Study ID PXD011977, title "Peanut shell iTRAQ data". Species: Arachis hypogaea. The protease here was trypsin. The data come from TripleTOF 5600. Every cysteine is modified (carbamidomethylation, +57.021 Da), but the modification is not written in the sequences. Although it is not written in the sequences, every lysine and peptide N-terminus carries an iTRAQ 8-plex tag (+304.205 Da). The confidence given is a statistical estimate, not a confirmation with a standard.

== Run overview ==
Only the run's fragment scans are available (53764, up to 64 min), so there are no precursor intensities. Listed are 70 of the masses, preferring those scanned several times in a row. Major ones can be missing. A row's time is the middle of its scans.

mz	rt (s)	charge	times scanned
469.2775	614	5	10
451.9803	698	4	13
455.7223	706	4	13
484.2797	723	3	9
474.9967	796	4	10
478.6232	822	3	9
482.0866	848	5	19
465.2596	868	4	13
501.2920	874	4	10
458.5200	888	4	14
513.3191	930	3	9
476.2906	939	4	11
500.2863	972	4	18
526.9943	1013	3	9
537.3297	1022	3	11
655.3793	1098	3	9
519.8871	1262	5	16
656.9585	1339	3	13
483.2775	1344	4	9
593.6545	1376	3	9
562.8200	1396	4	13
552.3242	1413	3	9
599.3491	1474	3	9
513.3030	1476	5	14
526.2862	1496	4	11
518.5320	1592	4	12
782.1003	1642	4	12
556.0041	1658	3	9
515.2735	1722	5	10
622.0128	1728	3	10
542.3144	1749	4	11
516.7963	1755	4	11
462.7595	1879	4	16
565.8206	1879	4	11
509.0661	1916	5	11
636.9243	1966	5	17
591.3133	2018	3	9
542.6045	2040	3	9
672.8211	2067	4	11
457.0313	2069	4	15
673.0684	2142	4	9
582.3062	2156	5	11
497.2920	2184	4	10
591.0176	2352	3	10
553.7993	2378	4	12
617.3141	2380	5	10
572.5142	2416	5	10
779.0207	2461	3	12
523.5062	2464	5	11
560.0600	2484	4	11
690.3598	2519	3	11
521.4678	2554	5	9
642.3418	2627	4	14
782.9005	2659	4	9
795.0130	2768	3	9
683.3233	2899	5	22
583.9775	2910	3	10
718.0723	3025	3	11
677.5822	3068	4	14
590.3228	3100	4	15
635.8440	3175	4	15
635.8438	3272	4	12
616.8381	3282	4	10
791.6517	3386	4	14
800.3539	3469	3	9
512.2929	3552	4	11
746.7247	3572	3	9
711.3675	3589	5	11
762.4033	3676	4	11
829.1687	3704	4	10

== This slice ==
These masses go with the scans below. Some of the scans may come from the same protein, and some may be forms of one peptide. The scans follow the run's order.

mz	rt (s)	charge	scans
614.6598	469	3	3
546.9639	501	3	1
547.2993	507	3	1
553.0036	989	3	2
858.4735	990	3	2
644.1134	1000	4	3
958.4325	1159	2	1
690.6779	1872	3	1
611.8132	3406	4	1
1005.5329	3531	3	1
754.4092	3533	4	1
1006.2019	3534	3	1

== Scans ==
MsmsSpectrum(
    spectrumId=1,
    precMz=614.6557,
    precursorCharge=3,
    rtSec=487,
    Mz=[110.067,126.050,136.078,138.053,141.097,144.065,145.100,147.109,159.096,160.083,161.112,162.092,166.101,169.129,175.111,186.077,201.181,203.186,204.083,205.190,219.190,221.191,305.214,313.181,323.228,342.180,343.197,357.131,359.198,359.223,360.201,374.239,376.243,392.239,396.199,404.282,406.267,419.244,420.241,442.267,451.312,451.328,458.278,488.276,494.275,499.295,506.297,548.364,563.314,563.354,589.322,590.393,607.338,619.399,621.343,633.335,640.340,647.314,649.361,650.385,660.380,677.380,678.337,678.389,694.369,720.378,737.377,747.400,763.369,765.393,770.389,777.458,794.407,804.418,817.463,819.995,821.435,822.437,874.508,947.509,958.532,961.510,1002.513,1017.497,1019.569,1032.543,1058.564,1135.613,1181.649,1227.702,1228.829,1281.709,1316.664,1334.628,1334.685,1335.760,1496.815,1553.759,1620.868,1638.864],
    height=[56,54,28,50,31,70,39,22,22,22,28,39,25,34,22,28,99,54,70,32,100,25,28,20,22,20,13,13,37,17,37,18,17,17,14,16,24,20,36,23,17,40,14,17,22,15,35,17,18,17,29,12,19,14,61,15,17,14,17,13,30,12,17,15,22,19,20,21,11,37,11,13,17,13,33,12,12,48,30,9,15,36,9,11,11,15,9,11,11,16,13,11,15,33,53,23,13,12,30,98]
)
What each peak is:
359.198 → y3
458.278 → y4
621.343 → y5
817.463 → y7
961.510 → y9
1032.543 → y10
392.239 → b1
506.297 → b2
607.338 → b3
765.393 → b5
822.437 → b6
342.180 → y3-17
488.276 → b2-18
589.322 → b3-18
747.400 → b5-18
804.418 → b6-18
138.053 → oxonium HexNAc fragment
144.065 → oxonium HexNAc fragment
186.077 → oxonium HexNAc-H2O
204.083 → oxonium HexNAc
1638.864 → Y0
136.078 → Imm-Y
305.214 → cleaved tag
Match: SNTASGPVYVPSR with O-linked sugar of composition HexNAc1 (+203.079 Da); the site is not settled (fairly high)
Source protein: Ras GTPase-activating protein-binding protein (Ahy_B01g056636, A0A445AZ83)

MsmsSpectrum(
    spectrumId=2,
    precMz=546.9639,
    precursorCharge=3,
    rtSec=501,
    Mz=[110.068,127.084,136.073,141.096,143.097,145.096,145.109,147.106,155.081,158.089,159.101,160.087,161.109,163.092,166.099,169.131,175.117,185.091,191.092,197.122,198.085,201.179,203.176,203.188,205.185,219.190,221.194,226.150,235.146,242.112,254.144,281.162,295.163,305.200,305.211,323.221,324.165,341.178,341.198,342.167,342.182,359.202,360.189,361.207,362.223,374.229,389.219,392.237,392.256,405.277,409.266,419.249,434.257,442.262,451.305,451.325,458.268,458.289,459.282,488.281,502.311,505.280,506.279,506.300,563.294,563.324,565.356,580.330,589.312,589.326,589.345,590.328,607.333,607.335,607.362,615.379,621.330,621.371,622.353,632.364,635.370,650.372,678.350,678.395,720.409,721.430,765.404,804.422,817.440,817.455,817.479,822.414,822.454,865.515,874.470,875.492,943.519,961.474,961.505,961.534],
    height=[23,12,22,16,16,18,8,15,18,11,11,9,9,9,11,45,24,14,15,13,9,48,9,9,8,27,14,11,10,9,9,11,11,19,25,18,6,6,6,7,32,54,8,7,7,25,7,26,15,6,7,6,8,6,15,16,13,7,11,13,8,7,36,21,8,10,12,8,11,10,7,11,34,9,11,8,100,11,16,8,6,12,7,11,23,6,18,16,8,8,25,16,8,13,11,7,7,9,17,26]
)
What each peak is:
175.117 → y1
359.202 → y3
458.268 → y4
621.330 → y5
720.409 → y6
817.455 → y7
874.470 → y8
961.505 → y9
392.237 → b1
506.279 → b2
607.335 → b3
765.404 → b5
822.414 → b6
158.089 → y1-17
341.198 → y3-18
342.182 → y3-17
488.281 → b2-18
589.326 → b3-18
804.422 → b6-18
242.112 → int. SGP
341.178 → int. SGPV
360.189 → int. PVY
136.073 → Imm-Y
305.211 → cleaved tag
Match: SNTASGPVYVPSR (high)
Source protein: Ras GTPase-activating protein-binding protein (Ahy_B01g056636, A0A445AZ83)

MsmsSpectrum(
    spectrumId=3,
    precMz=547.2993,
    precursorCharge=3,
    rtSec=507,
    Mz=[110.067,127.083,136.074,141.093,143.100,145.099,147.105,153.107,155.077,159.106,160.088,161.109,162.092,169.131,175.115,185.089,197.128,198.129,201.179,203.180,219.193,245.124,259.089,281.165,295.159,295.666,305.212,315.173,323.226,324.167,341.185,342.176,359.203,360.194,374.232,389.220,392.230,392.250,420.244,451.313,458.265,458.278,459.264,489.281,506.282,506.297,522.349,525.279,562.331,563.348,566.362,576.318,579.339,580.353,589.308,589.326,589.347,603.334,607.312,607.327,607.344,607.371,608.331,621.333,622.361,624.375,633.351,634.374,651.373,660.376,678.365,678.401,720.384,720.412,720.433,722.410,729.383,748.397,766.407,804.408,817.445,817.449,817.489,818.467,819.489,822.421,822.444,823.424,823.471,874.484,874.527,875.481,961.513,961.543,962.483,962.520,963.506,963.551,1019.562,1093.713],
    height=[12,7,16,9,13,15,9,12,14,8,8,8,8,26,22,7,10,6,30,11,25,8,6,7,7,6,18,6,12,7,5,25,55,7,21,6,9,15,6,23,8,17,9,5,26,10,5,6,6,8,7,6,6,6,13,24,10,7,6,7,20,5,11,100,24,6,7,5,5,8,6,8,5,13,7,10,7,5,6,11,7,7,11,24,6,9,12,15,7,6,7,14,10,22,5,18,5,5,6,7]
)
What each peak is:
359.203 → y3
458.278 → y4
621.333 → y5
720.412 → y6
817.449 → y7
874.484 → y8
961.513 → y9
392.250 → b1
506.282 → b2
607.327 → b3
678.365 → b4
822.421 → b6
245.124 → y2-17
342.176 → y3-17
603.334 → y5-18
589.326 → b3-18
804.408 → b6-18
579.339 → a3
136.074 → Imm-Y
305.212 → cleaved tag
608.331 → b3 iso1
823.424 → b6 iso1
875.481 → y8 iso1
962.520 → y9 iso1
Match: SNTASGPVYVPSR with an M+1 precursor (high)
Source protein: Ras GTPase-activating protein-binding protein (Ahy_B01g056636, A0A445AZ83)

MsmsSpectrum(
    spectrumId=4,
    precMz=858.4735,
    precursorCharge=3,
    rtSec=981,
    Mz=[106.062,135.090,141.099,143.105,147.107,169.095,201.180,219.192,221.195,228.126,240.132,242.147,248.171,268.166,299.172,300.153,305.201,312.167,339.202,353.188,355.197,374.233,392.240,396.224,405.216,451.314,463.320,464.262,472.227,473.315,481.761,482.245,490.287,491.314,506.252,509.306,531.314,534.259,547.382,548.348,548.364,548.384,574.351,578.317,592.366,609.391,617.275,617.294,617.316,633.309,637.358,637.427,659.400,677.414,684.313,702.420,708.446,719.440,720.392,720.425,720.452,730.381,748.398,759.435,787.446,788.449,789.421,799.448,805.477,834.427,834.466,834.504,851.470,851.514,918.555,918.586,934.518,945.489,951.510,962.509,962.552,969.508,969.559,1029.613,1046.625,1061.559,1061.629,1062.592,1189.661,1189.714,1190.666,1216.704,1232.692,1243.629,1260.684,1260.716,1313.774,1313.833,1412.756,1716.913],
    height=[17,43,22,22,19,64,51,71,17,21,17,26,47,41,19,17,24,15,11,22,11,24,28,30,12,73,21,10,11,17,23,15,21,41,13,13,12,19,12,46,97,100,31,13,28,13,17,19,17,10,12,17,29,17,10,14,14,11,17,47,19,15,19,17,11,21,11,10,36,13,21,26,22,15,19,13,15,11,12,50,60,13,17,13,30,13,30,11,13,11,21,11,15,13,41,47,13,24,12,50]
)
What each peak is:
451.314 → y1
548.364 → y2
677.414 → y3
805.477 → y4
918.555 → y5
1046.625 → y6
1216.704 → y8
1313.774 → y9
392.240 → b1
491.314 → b2
592.366 → b3
720.425 → b4
834.466 → b5
962.509 → b6
1189.661 → b8
1260.684 → b9
659.400 → y3-18
787.446 → y4-18
788.449 → y4-17
574.351 → b3-18
702.420 → b4-18
945.489 → b6-17
463.320 → a2
1232.692 → a9
240.132 → int. APA
268.166 → int. PAV
299.172 → int. VQA
339.202 → int. APAV
396.224 → int. VQAP
509.306 → int. PAVQI
Match: SVTQNQVQAPAVQIQEPK (high)
Source protein: Malate dehydrogenase [NADP], chloroplastic (Ahy_B09g098555, A0A444XRL1)

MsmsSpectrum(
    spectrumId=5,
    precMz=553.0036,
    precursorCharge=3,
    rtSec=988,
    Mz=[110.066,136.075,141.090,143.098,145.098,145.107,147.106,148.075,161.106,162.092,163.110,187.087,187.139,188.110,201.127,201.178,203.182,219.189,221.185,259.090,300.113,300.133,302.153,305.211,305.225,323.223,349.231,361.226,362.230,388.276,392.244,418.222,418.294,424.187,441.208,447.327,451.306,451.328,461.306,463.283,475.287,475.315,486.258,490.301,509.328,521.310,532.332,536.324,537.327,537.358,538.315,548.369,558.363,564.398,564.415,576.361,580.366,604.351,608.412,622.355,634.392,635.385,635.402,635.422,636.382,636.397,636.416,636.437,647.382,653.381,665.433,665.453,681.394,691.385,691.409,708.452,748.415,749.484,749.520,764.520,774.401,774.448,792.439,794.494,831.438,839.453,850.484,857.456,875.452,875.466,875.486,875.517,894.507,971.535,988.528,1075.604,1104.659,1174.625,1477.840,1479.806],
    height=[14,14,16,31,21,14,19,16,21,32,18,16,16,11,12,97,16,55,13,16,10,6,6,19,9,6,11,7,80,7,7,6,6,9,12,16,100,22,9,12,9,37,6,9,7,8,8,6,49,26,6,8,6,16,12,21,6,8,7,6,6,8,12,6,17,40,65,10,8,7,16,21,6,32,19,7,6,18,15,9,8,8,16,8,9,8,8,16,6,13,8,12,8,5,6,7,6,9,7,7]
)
What each peak is:
451.306 → y1
564.398 → y2
665.453 → y3
764.520 → y4
362.230 → b1
475.315 → b2
576.361 → b3
691.385 → b4
792.439 → b5
475.287 → y6-17^2
558.363 → b3-18
875.486 → b6-18
1075.604 → b8-18
447.327 → a2
548.369 → a3
305.211 → cleaved tag
Match: GITDTTVTLK (high)
Source protein: Saposin B-type domain-containing protein (Ahy_B04g070055, A0A444ZEH9)

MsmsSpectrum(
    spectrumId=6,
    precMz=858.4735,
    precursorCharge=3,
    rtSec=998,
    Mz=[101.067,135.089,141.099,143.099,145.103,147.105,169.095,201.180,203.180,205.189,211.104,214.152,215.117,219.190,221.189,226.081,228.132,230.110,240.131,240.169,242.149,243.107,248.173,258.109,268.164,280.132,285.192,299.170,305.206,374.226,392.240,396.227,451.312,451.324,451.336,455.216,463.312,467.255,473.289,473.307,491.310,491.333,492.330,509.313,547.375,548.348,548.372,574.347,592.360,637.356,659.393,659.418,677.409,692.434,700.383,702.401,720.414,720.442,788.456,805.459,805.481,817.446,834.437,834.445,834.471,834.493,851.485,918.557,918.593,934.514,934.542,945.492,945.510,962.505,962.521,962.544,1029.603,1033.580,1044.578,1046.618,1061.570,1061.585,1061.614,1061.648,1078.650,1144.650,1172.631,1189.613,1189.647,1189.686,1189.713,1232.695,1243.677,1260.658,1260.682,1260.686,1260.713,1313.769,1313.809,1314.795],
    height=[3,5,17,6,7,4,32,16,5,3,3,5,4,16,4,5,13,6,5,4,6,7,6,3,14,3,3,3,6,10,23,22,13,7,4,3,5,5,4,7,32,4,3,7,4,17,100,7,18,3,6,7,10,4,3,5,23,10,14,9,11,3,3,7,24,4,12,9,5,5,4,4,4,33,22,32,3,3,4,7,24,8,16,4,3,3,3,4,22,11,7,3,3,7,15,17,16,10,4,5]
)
The same precursor as scan 4 and at about the same time. The peaks in common include scan 4's b9, y1, y2, y3, y4, y5, y6 and y9.
What each peak is:
451.324 → y1
548.372 → y2
677.409 → y3
805.481 → y4
918.557 → y5
1046.618 → y6
1313.769 → y9
392.240 → b1
491.310 → b2
592.360 → b3
720.414 → b4
834.471 → b5
962.521 → b6
1061.585 → b7
1189.647 → b8
1260.686 → b9
659.393 → y3-18
788.456 → y4-17
1029.603 → y6-17
1033.580 → y16-17^2
473.307 → b2-18
574.347 → b3-18
702.401 → b4-18
817.446 → b5-17
945.492 → b6-17
1044.578 → b7-17
1172.631 → b8-17
1243.677 → b9-17
463.312 → a2
1232.695 → a9
228.132 → int. QV
242.149 → int. QI
243.107 → int. QN
258.109 → int. QE
268.164 → int. PAV
299.170 → int. VQA
396.227 → int. VQAP
Match: SVTQNQVQAPAVQIQEPK (high)
Source protein: Malate dehydrogenase [NADP], chloroplastic (Ahy_B09g098555, A0A444XRL1)

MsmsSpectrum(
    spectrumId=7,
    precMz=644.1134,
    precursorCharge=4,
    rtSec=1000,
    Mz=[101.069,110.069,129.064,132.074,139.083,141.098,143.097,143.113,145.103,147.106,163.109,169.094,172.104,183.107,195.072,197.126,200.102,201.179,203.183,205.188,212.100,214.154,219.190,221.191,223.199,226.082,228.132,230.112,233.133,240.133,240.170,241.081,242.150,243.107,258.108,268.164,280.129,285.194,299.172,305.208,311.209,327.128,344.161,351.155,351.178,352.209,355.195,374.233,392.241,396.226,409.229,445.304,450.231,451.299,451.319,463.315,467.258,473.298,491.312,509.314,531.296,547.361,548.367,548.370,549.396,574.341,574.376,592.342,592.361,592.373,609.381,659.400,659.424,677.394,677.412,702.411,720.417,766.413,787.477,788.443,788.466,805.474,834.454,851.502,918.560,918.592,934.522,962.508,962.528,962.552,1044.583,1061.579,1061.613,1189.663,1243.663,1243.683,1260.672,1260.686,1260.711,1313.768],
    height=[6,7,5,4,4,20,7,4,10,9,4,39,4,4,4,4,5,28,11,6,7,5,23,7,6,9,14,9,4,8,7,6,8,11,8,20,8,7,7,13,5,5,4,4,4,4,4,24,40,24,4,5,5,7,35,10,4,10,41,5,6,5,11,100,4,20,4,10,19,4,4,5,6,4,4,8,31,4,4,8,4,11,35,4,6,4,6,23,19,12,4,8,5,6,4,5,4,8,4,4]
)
The same neutral mass as scan 4, at another charge and at about the same time. Shared peaks include scan 4's b8, b9, y1, y2, y3, y4, y5 and y9.
What each peak is:
451.319 → y1
548.370 → y2
677.412 → y3
805.474 → y4
918.560 → y5
1313.768 → y9
392.241 → b1
491.312 → b2
592.361 → b3
720.417 → b4
834.454 → b5
962.528 → b6
1061.579 → b7
1189.663 → b8
1260.686 → b9
659.400 → y3-18
787.477 → y4-18
788.443 → y4-17
473.298 → b2-18
574.341 → b3-18
702.411 → b4-18
1044.583 → b7-17
1243.663 → b9-17
463.315 → a2
934.522 → a6
200.102 → int. QA
214.154 → int. QI-28
228.132 → int. QV
230.112 → int. TQ
240.133 → int. APA
242.150 → int. QI
243.107 → int. QN
258.108 → int. QE
268.164 → int. PAV
299.172 → int. VQA
396.226 → int. VQAP
Match: SVTQNQVQAPAVQIQEPK (high)
Source protein: Malate dehydrogenase [NADP], chloroplastic (Ahy_B09g098555, A0A444XRL1)

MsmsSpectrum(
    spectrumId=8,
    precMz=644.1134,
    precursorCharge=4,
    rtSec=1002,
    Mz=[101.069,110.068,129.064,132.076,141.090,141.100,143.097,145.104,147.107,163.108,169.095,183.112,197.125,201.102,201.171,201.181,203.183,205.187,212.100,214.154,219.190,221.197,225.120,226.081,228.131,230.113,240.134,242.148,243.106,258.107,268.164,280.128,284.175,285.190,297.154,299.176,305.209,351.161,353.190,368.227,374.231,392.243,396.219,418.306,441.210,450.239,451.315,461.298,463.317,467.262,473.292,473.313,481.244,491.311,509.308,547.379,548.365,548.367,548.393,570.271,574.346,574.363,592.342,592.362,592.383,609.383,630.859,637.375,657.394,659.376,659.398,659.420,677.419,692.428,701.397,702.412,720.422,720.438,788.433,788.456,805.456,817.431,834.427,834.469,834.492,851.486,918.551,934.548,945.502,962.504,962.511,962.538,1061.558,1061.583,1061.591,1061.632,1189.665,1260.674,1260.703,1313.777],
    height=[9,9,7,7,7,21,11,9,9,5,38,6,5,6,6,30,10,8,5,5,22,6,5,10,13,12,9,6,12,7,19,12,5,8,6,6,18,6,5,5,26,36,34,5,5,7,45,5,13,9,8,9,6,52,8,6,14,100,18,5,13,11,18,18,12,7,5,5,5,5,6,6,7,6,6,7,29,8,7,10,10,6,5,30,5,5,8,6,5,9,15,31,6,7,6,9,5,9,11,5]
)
The same precursor as scan 7 and at about the same time. Shared peaks include scan 7's b7, b8, b9, y1, y2, y3, y5 and y9.
What each peak is:
451.315 → y1
548.367 → y2
677.419 → y3
918.551 → y5
1313.777 → y9
657.394 → y9^2
392.243 → b1
491.311 → b2
592.362 → b3
720.422 → b4
834.469 → b5
962.511 → b6
1061.591 → b7
1189.665 → b8
1260.674 → b9
659.398 → y3-18
788.456 → y4-17
574.346 → b3-18
702.412 → b4-18
817.431 → b5-17
945.502 → b6-17
463.317 → a2
692.428 → a4
240.134 → int. APA
268.164 → int. PAV
297.154 → int. QAP
509.308 → int. PAVQI
Match: SVTQNQVQAPAVQIQEPK (high)
Source protein: Malate dehydrogenase [NADP], chloroplastic (Ahy_B09g098555, A0A444XRL1)

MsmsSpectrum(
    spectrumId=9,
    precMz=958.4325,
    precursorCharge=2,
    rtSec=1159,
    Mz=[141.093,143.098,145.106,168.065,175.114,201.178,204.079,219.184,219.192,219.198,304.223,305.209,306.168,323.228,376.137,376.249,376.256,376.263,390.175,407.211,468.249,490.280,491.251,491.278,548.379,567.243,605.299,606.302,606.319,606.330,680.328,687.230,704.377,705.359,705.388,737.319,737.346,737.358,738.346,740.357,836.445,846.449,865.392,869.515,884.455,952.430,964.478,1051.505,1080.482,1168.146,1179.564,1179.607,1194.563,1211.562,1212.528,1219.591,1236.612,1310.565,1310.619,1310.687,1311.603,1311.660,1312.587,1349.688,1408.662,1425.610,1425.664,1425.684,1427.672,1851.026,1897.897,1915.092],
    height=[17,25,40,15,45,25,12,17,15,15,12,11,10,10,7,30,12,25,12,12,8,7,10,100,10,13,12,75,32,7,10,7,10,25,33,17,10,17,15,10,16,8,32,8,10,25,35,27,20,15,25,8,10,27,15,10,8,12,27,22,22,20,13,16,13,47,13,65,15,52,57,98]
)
What each peak is:
407.211 → y3
567.243 → y4
680.328 → y5
737.346 → y6
964.478 → y8
1051.505 → y9
1310.619 → y11
1425.610 → y12
376.249 → b1
491.278 → b2
606.302 → b3
705.359 → b4
865.392 → b5
952.430 → b6
1080.482 → b7
1179.564 → b8
1349.688 → b10
390.175 → y3-17
Match: ADDVCSQVGLCTMR (high)
Source protein: Aspartic proteinase (Ahy_B09g096232, A0A444XJA2)

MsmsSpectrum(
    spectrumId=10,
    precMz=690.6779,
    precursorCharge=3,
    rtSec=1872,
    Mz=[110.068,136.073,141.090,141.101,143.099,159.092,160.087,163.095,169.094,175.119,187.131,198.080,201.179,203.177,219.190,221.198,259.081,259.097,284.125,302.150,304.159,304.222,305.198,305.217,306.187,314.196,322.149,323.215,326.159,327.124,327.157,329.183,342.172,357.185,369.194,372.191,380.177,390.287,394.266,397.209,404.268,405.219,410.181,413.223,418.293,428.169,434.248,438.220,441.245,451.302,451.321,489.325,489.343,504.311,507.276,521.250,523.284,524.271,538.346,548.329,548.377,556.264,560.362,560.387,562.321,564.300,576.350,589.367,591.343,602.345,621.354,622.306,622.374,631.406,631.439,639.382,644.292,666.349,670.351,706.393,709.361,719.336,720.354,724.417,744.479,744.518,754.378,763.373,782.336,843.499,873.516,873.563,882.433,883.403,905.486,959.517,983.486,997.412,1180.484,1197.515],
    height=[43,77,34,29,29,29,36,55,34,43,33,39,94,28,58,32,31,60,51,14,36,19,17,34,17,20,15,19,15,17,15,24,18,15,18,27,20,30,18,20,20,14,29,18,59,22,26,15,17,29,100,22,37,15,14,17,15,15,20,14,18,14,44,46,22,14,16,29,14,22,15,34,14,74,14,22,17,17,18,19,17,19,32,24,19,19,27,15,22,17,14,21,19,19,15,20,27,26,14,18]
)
What each peak is:
175.119 → y1
521.250 → y4
622.306 → y5
782.336 → y6
997.412 → y8
1197.515 → y10
418.293 → b1
489.325 → b2
560.362 → b3
631.406 → b4
744.479 → b5
1180.484 → y10-17
Match: LAAAIEAENTCTSQMR (fairly high)
Source protein: Alpha-1,3-mannosyl-glycoprotein 2-beta-N-acetylglucosaminyltransferase (Ahy_A01g004703, A0A445EWX8)

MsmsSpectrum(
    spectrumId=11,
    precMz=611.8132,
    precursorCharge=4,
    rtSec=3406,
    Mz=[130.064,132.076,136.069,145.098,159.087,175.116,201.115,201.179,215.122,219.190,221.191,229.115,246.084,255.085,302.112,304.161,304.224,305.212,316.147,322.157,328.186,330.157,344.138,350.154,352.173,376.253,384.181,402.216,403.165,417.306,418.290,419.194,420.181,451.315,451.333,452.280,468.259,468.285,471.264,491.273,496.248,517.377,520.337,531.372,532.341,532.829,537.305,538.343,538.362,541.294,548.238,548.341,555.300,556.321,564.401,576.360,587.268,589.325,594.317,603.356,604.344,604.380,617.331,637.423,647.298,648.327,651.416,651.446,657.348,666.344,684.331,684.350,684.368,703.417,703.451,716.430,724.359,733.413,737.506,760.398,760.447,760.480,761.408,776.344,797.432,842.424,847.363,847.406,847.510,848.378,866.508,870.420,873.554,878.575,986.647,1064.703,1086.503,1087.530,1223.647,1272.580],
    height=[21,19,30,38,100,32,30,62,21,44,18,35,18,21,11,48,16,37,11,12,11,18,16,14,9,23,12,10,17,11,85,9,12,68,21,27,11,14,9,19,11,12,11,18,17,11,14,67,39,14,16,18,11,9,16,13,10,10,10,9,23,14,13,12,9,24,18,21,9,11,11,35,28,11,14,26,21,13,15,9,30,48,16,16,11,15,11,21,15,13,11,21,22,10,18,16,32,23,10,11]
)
What each peak is:
451.315 → y1
538.343 → y2
651.446 → y3
878.575 → y5
555.300 → b2
684.350 → b3
870.420 → b4
1086.503 → b6
1272.580 → b7
520.337 → y2-18
537.305 → b2-18
666.344 → b3-18
305.212 → cleaved tag
Match: YSEWTDWYMNILSK (fairly high)
Source protein: Serine/threonine-protein phosphatase 6 regulatory subunit (Ahy_A04g020859, A0A445DIS0)

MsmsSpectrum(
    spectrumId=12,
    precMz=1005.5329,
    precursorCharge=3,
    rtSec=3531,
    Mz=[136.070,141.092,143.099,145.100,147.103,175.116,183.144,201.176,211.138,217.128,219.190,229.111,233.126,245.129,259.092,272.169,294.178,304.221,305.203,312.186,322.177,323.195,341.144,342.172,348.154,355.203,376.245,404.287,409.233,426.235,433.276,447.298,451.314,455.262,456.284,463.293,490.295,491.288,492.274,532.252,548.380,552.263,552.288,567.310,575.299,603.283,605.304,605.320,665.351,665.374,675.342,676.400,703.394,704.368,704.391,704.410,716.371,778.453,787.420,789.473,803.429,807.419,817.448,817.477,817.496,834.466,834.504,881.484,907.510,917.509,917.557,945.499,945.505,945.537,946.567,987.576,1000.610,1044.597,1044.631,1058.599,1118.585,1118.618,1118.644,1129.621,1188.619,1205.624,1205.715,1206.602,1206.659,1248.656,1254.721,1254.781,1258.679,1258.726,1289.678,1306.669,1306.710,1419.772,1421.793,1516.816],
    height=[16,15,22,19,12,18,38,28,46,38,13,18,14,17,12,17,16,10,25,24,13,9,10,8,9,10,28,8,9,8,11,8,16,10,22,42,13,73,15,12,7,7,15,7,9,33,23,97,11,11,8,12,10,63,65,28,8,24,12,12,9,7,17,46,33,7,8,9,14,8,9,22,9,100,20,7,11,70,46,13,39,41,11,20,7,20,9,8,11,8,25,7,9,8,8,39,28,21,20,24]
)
What each peak is:
175.116 → y1
552.288 → y4
665.351 → y5
778.453 → y6
1118.585 → y9
1205.624 → y10
1306.669 → y11
1419.772 → y12
1516.816 → y13
376.245 → b1
433.276 → b2
490.295 → b3
605.320 → b4
704.391 → b5
817.477 → b6
945.537 → b7
1044.597 → b8
1254.721 → b10
676.400 → a5
341.144 → int. PNE
Match: AGGDVIQVPLPFPLTSPNEIITEFR (high)
Source protein: Putative L-cysteine desulfhydrase (Ahy_B09g096234, A0A444XJB6)

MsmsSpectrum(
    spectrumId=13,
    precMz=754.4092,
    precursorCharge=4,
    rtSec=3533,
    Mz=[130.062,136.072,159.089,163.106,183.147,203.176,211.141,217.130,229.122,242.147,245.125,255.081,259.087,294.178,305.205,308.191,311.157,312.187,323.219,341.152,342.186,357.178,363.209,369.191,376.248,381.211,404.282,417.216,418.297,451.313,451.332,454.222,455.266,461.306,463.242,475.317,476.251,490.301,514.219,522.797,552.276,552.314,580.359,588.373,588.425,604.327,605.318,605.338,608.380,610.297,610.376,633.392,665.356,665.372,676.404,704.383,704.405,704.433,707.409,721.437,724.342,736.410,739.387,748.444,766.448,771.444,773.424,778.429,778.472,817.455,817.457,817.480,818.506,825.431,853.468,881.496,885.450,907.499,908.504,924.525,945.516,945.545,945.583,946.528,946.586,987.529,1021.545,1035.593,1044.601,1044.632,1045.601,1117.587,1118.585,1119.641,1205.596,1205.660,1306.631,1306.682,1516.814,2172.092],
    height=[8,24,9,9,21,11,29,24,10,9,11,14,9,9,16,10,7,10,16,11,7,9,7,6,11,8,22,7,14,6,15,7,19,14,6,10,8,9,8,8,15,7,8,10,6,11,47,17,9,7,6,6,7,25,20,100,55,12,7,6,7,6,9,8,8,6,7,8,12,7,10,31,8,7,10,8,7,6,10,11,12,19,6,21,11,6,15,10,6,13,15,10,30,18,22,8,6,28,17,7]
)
The same neutral mass as scan 12, in a different charge state and at about the same time. Recurring here: scan 12's b6, b7, b8, y4, y5, y9, y11 and y13.
What each peak is:
552.276 → y4
665.356 → y5
907.499 → y7
1021.545 → y8
1118.585 → y9
1205.596 → y10
1306.682 → y11
1516.814 → y13
1205.660 → y21^2
376.248 → b1
490.301 → b3
605.318 → b4
704.383 → b5
817.480 → b6
945.545 → b7
1044.601 → b8
381.211 → y6-17^2
357.178 → int. NEI
455.266 → int. PLPF
Match: AGGDVIQVPLPFPLTSPNEIITEFR (high)
Source protein: Putative L-cysteine desulfhydrase (Ahy_B09g096234, A0A444XJB6)

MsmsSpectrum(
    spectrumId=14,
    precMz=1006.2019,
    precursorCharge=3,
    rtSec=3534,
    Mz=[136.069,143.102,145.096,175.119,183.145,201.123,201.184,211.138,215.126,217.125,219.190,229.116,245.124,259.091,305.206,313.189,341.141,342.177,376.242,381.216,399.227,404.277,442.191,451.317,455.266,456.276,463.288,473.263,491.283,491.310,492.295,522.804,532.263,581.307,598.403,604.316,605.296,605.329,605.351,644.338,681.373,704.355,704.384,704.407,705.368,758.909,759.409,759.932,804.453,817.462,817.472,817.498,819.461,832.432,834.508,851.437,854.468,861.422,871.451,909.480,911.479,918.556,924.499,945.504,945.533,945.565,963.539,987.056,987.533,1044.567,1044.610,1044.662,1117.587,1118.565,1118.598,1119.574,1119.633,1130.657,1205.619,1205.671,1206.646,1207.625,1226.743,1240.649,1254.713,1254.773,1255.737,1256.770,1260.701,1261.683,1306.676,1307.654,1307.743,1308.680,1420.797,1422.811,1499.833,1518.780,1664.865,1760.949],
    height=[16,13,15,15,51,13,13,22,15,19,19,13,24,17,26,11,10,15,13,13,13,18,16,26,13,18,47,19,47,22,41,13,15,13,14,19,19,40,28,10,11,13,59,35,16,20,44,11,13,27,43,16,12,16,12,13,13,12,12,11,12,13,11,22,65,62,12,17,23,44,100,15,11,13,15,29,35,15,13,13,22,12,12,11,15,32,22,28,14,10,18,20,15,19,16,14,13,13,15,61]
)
What each peak is:
175.119 → y1
1119.574 → y9
1307.654 → y11
759.409 → y13^2
1664.865 → y14
605.329 → b4
704.384 → b5
817.472 → b6
945.533 → b7
1044.610 → b8
1254.713 → b10
381.216 → y6-17^2
1226.743 → a10
399.227 → int. PLTS
455.266 → int. PLPF
Match: AGGDVIQVPLPFPLTSPN(deam)EIITEFR with an M+1 precursor (low)
Source protein: Putative L-cysteine desulfhydrase (Ahy_B09g096234, A0A444XJB6), if the peptide is right

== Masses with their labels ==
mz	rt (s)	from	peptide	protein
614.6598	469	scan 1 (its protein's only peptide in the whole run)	SNTASGPVYVPSR, carrying O-linked sugar of composition HexNAc1 (+203.079 Da) at an undetermined site	Ras GTPase-activating protein-binding protein (A0A445AZ83) (rests on one peptide)
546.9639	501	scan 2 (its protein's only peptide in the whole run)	SNTASGPVYVPSR	Ras GTPase-activating protein-binding protein (A0A445AZ83) (rests on one peptide)
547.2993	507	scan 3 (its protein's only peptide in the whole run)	SNTASGPVYVPSR with an M+1 precursor	Ras GTPase-activating protein-binding protein (A0A445AZ83) (rests on one peptide)
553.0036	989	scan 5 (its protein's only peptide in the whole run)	GITDTTVTLK	Saposin B-type domain-containing protein (A0A444ZEH9) (rests on one peptide)
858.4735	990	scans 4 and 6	SVTQNQVQAPAVQIQEPK	Malate dehydrogenase [NADP], chloroplastic (A0A444XRL1)
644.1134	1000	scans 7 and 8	SVTQNQVQAPAVQIQEPK	Malate dehydrogenase [NADP], chloroplastic (A0A444XRL1)
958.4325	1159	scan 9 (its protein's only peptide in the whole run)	ADDVCSQVGLCTMR	Aspartic proteinase (A0A444XJA2) (rests on one peptide)
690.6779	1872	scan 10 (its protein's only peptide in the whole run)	LAAAIEAENTCTSQMR	Alpha-1,3-mannosyl-glycoprotein 2-beta-N-acetylglucosaminyltransferase (A0A445EWX8) (rests on one peptide)
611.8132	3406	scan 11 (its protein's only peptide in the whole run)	YSEWTDWYMNILSK	Serine/threonine-protein phosphatase 6 regulatory subunit (A0A445DIS0) (rests on one peptide)
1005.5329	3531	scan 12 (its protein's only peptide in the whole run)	AGGDVIQVPLPFPLTSPNEIITEFR	Putative L-cysteine desulfhydrase (A0A444XJB6) (rests on one peptide)
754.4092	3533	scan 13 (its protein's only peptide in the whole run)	AGGDVIQVPLPFPLTSPNEIITEFR	Putative L-cysteine desulfhydrase (A0A444XJB6) (rests on one peptide)
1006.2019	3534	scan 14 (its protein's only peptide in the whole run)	AGGDVIQVPLPFPLTSPN(deam)EIITEFR with an M+1 precursor (uncertain)	Putative L-cysteine desulfhydrase (A0A444XJB6), if the peptide is right (rests on one peptide)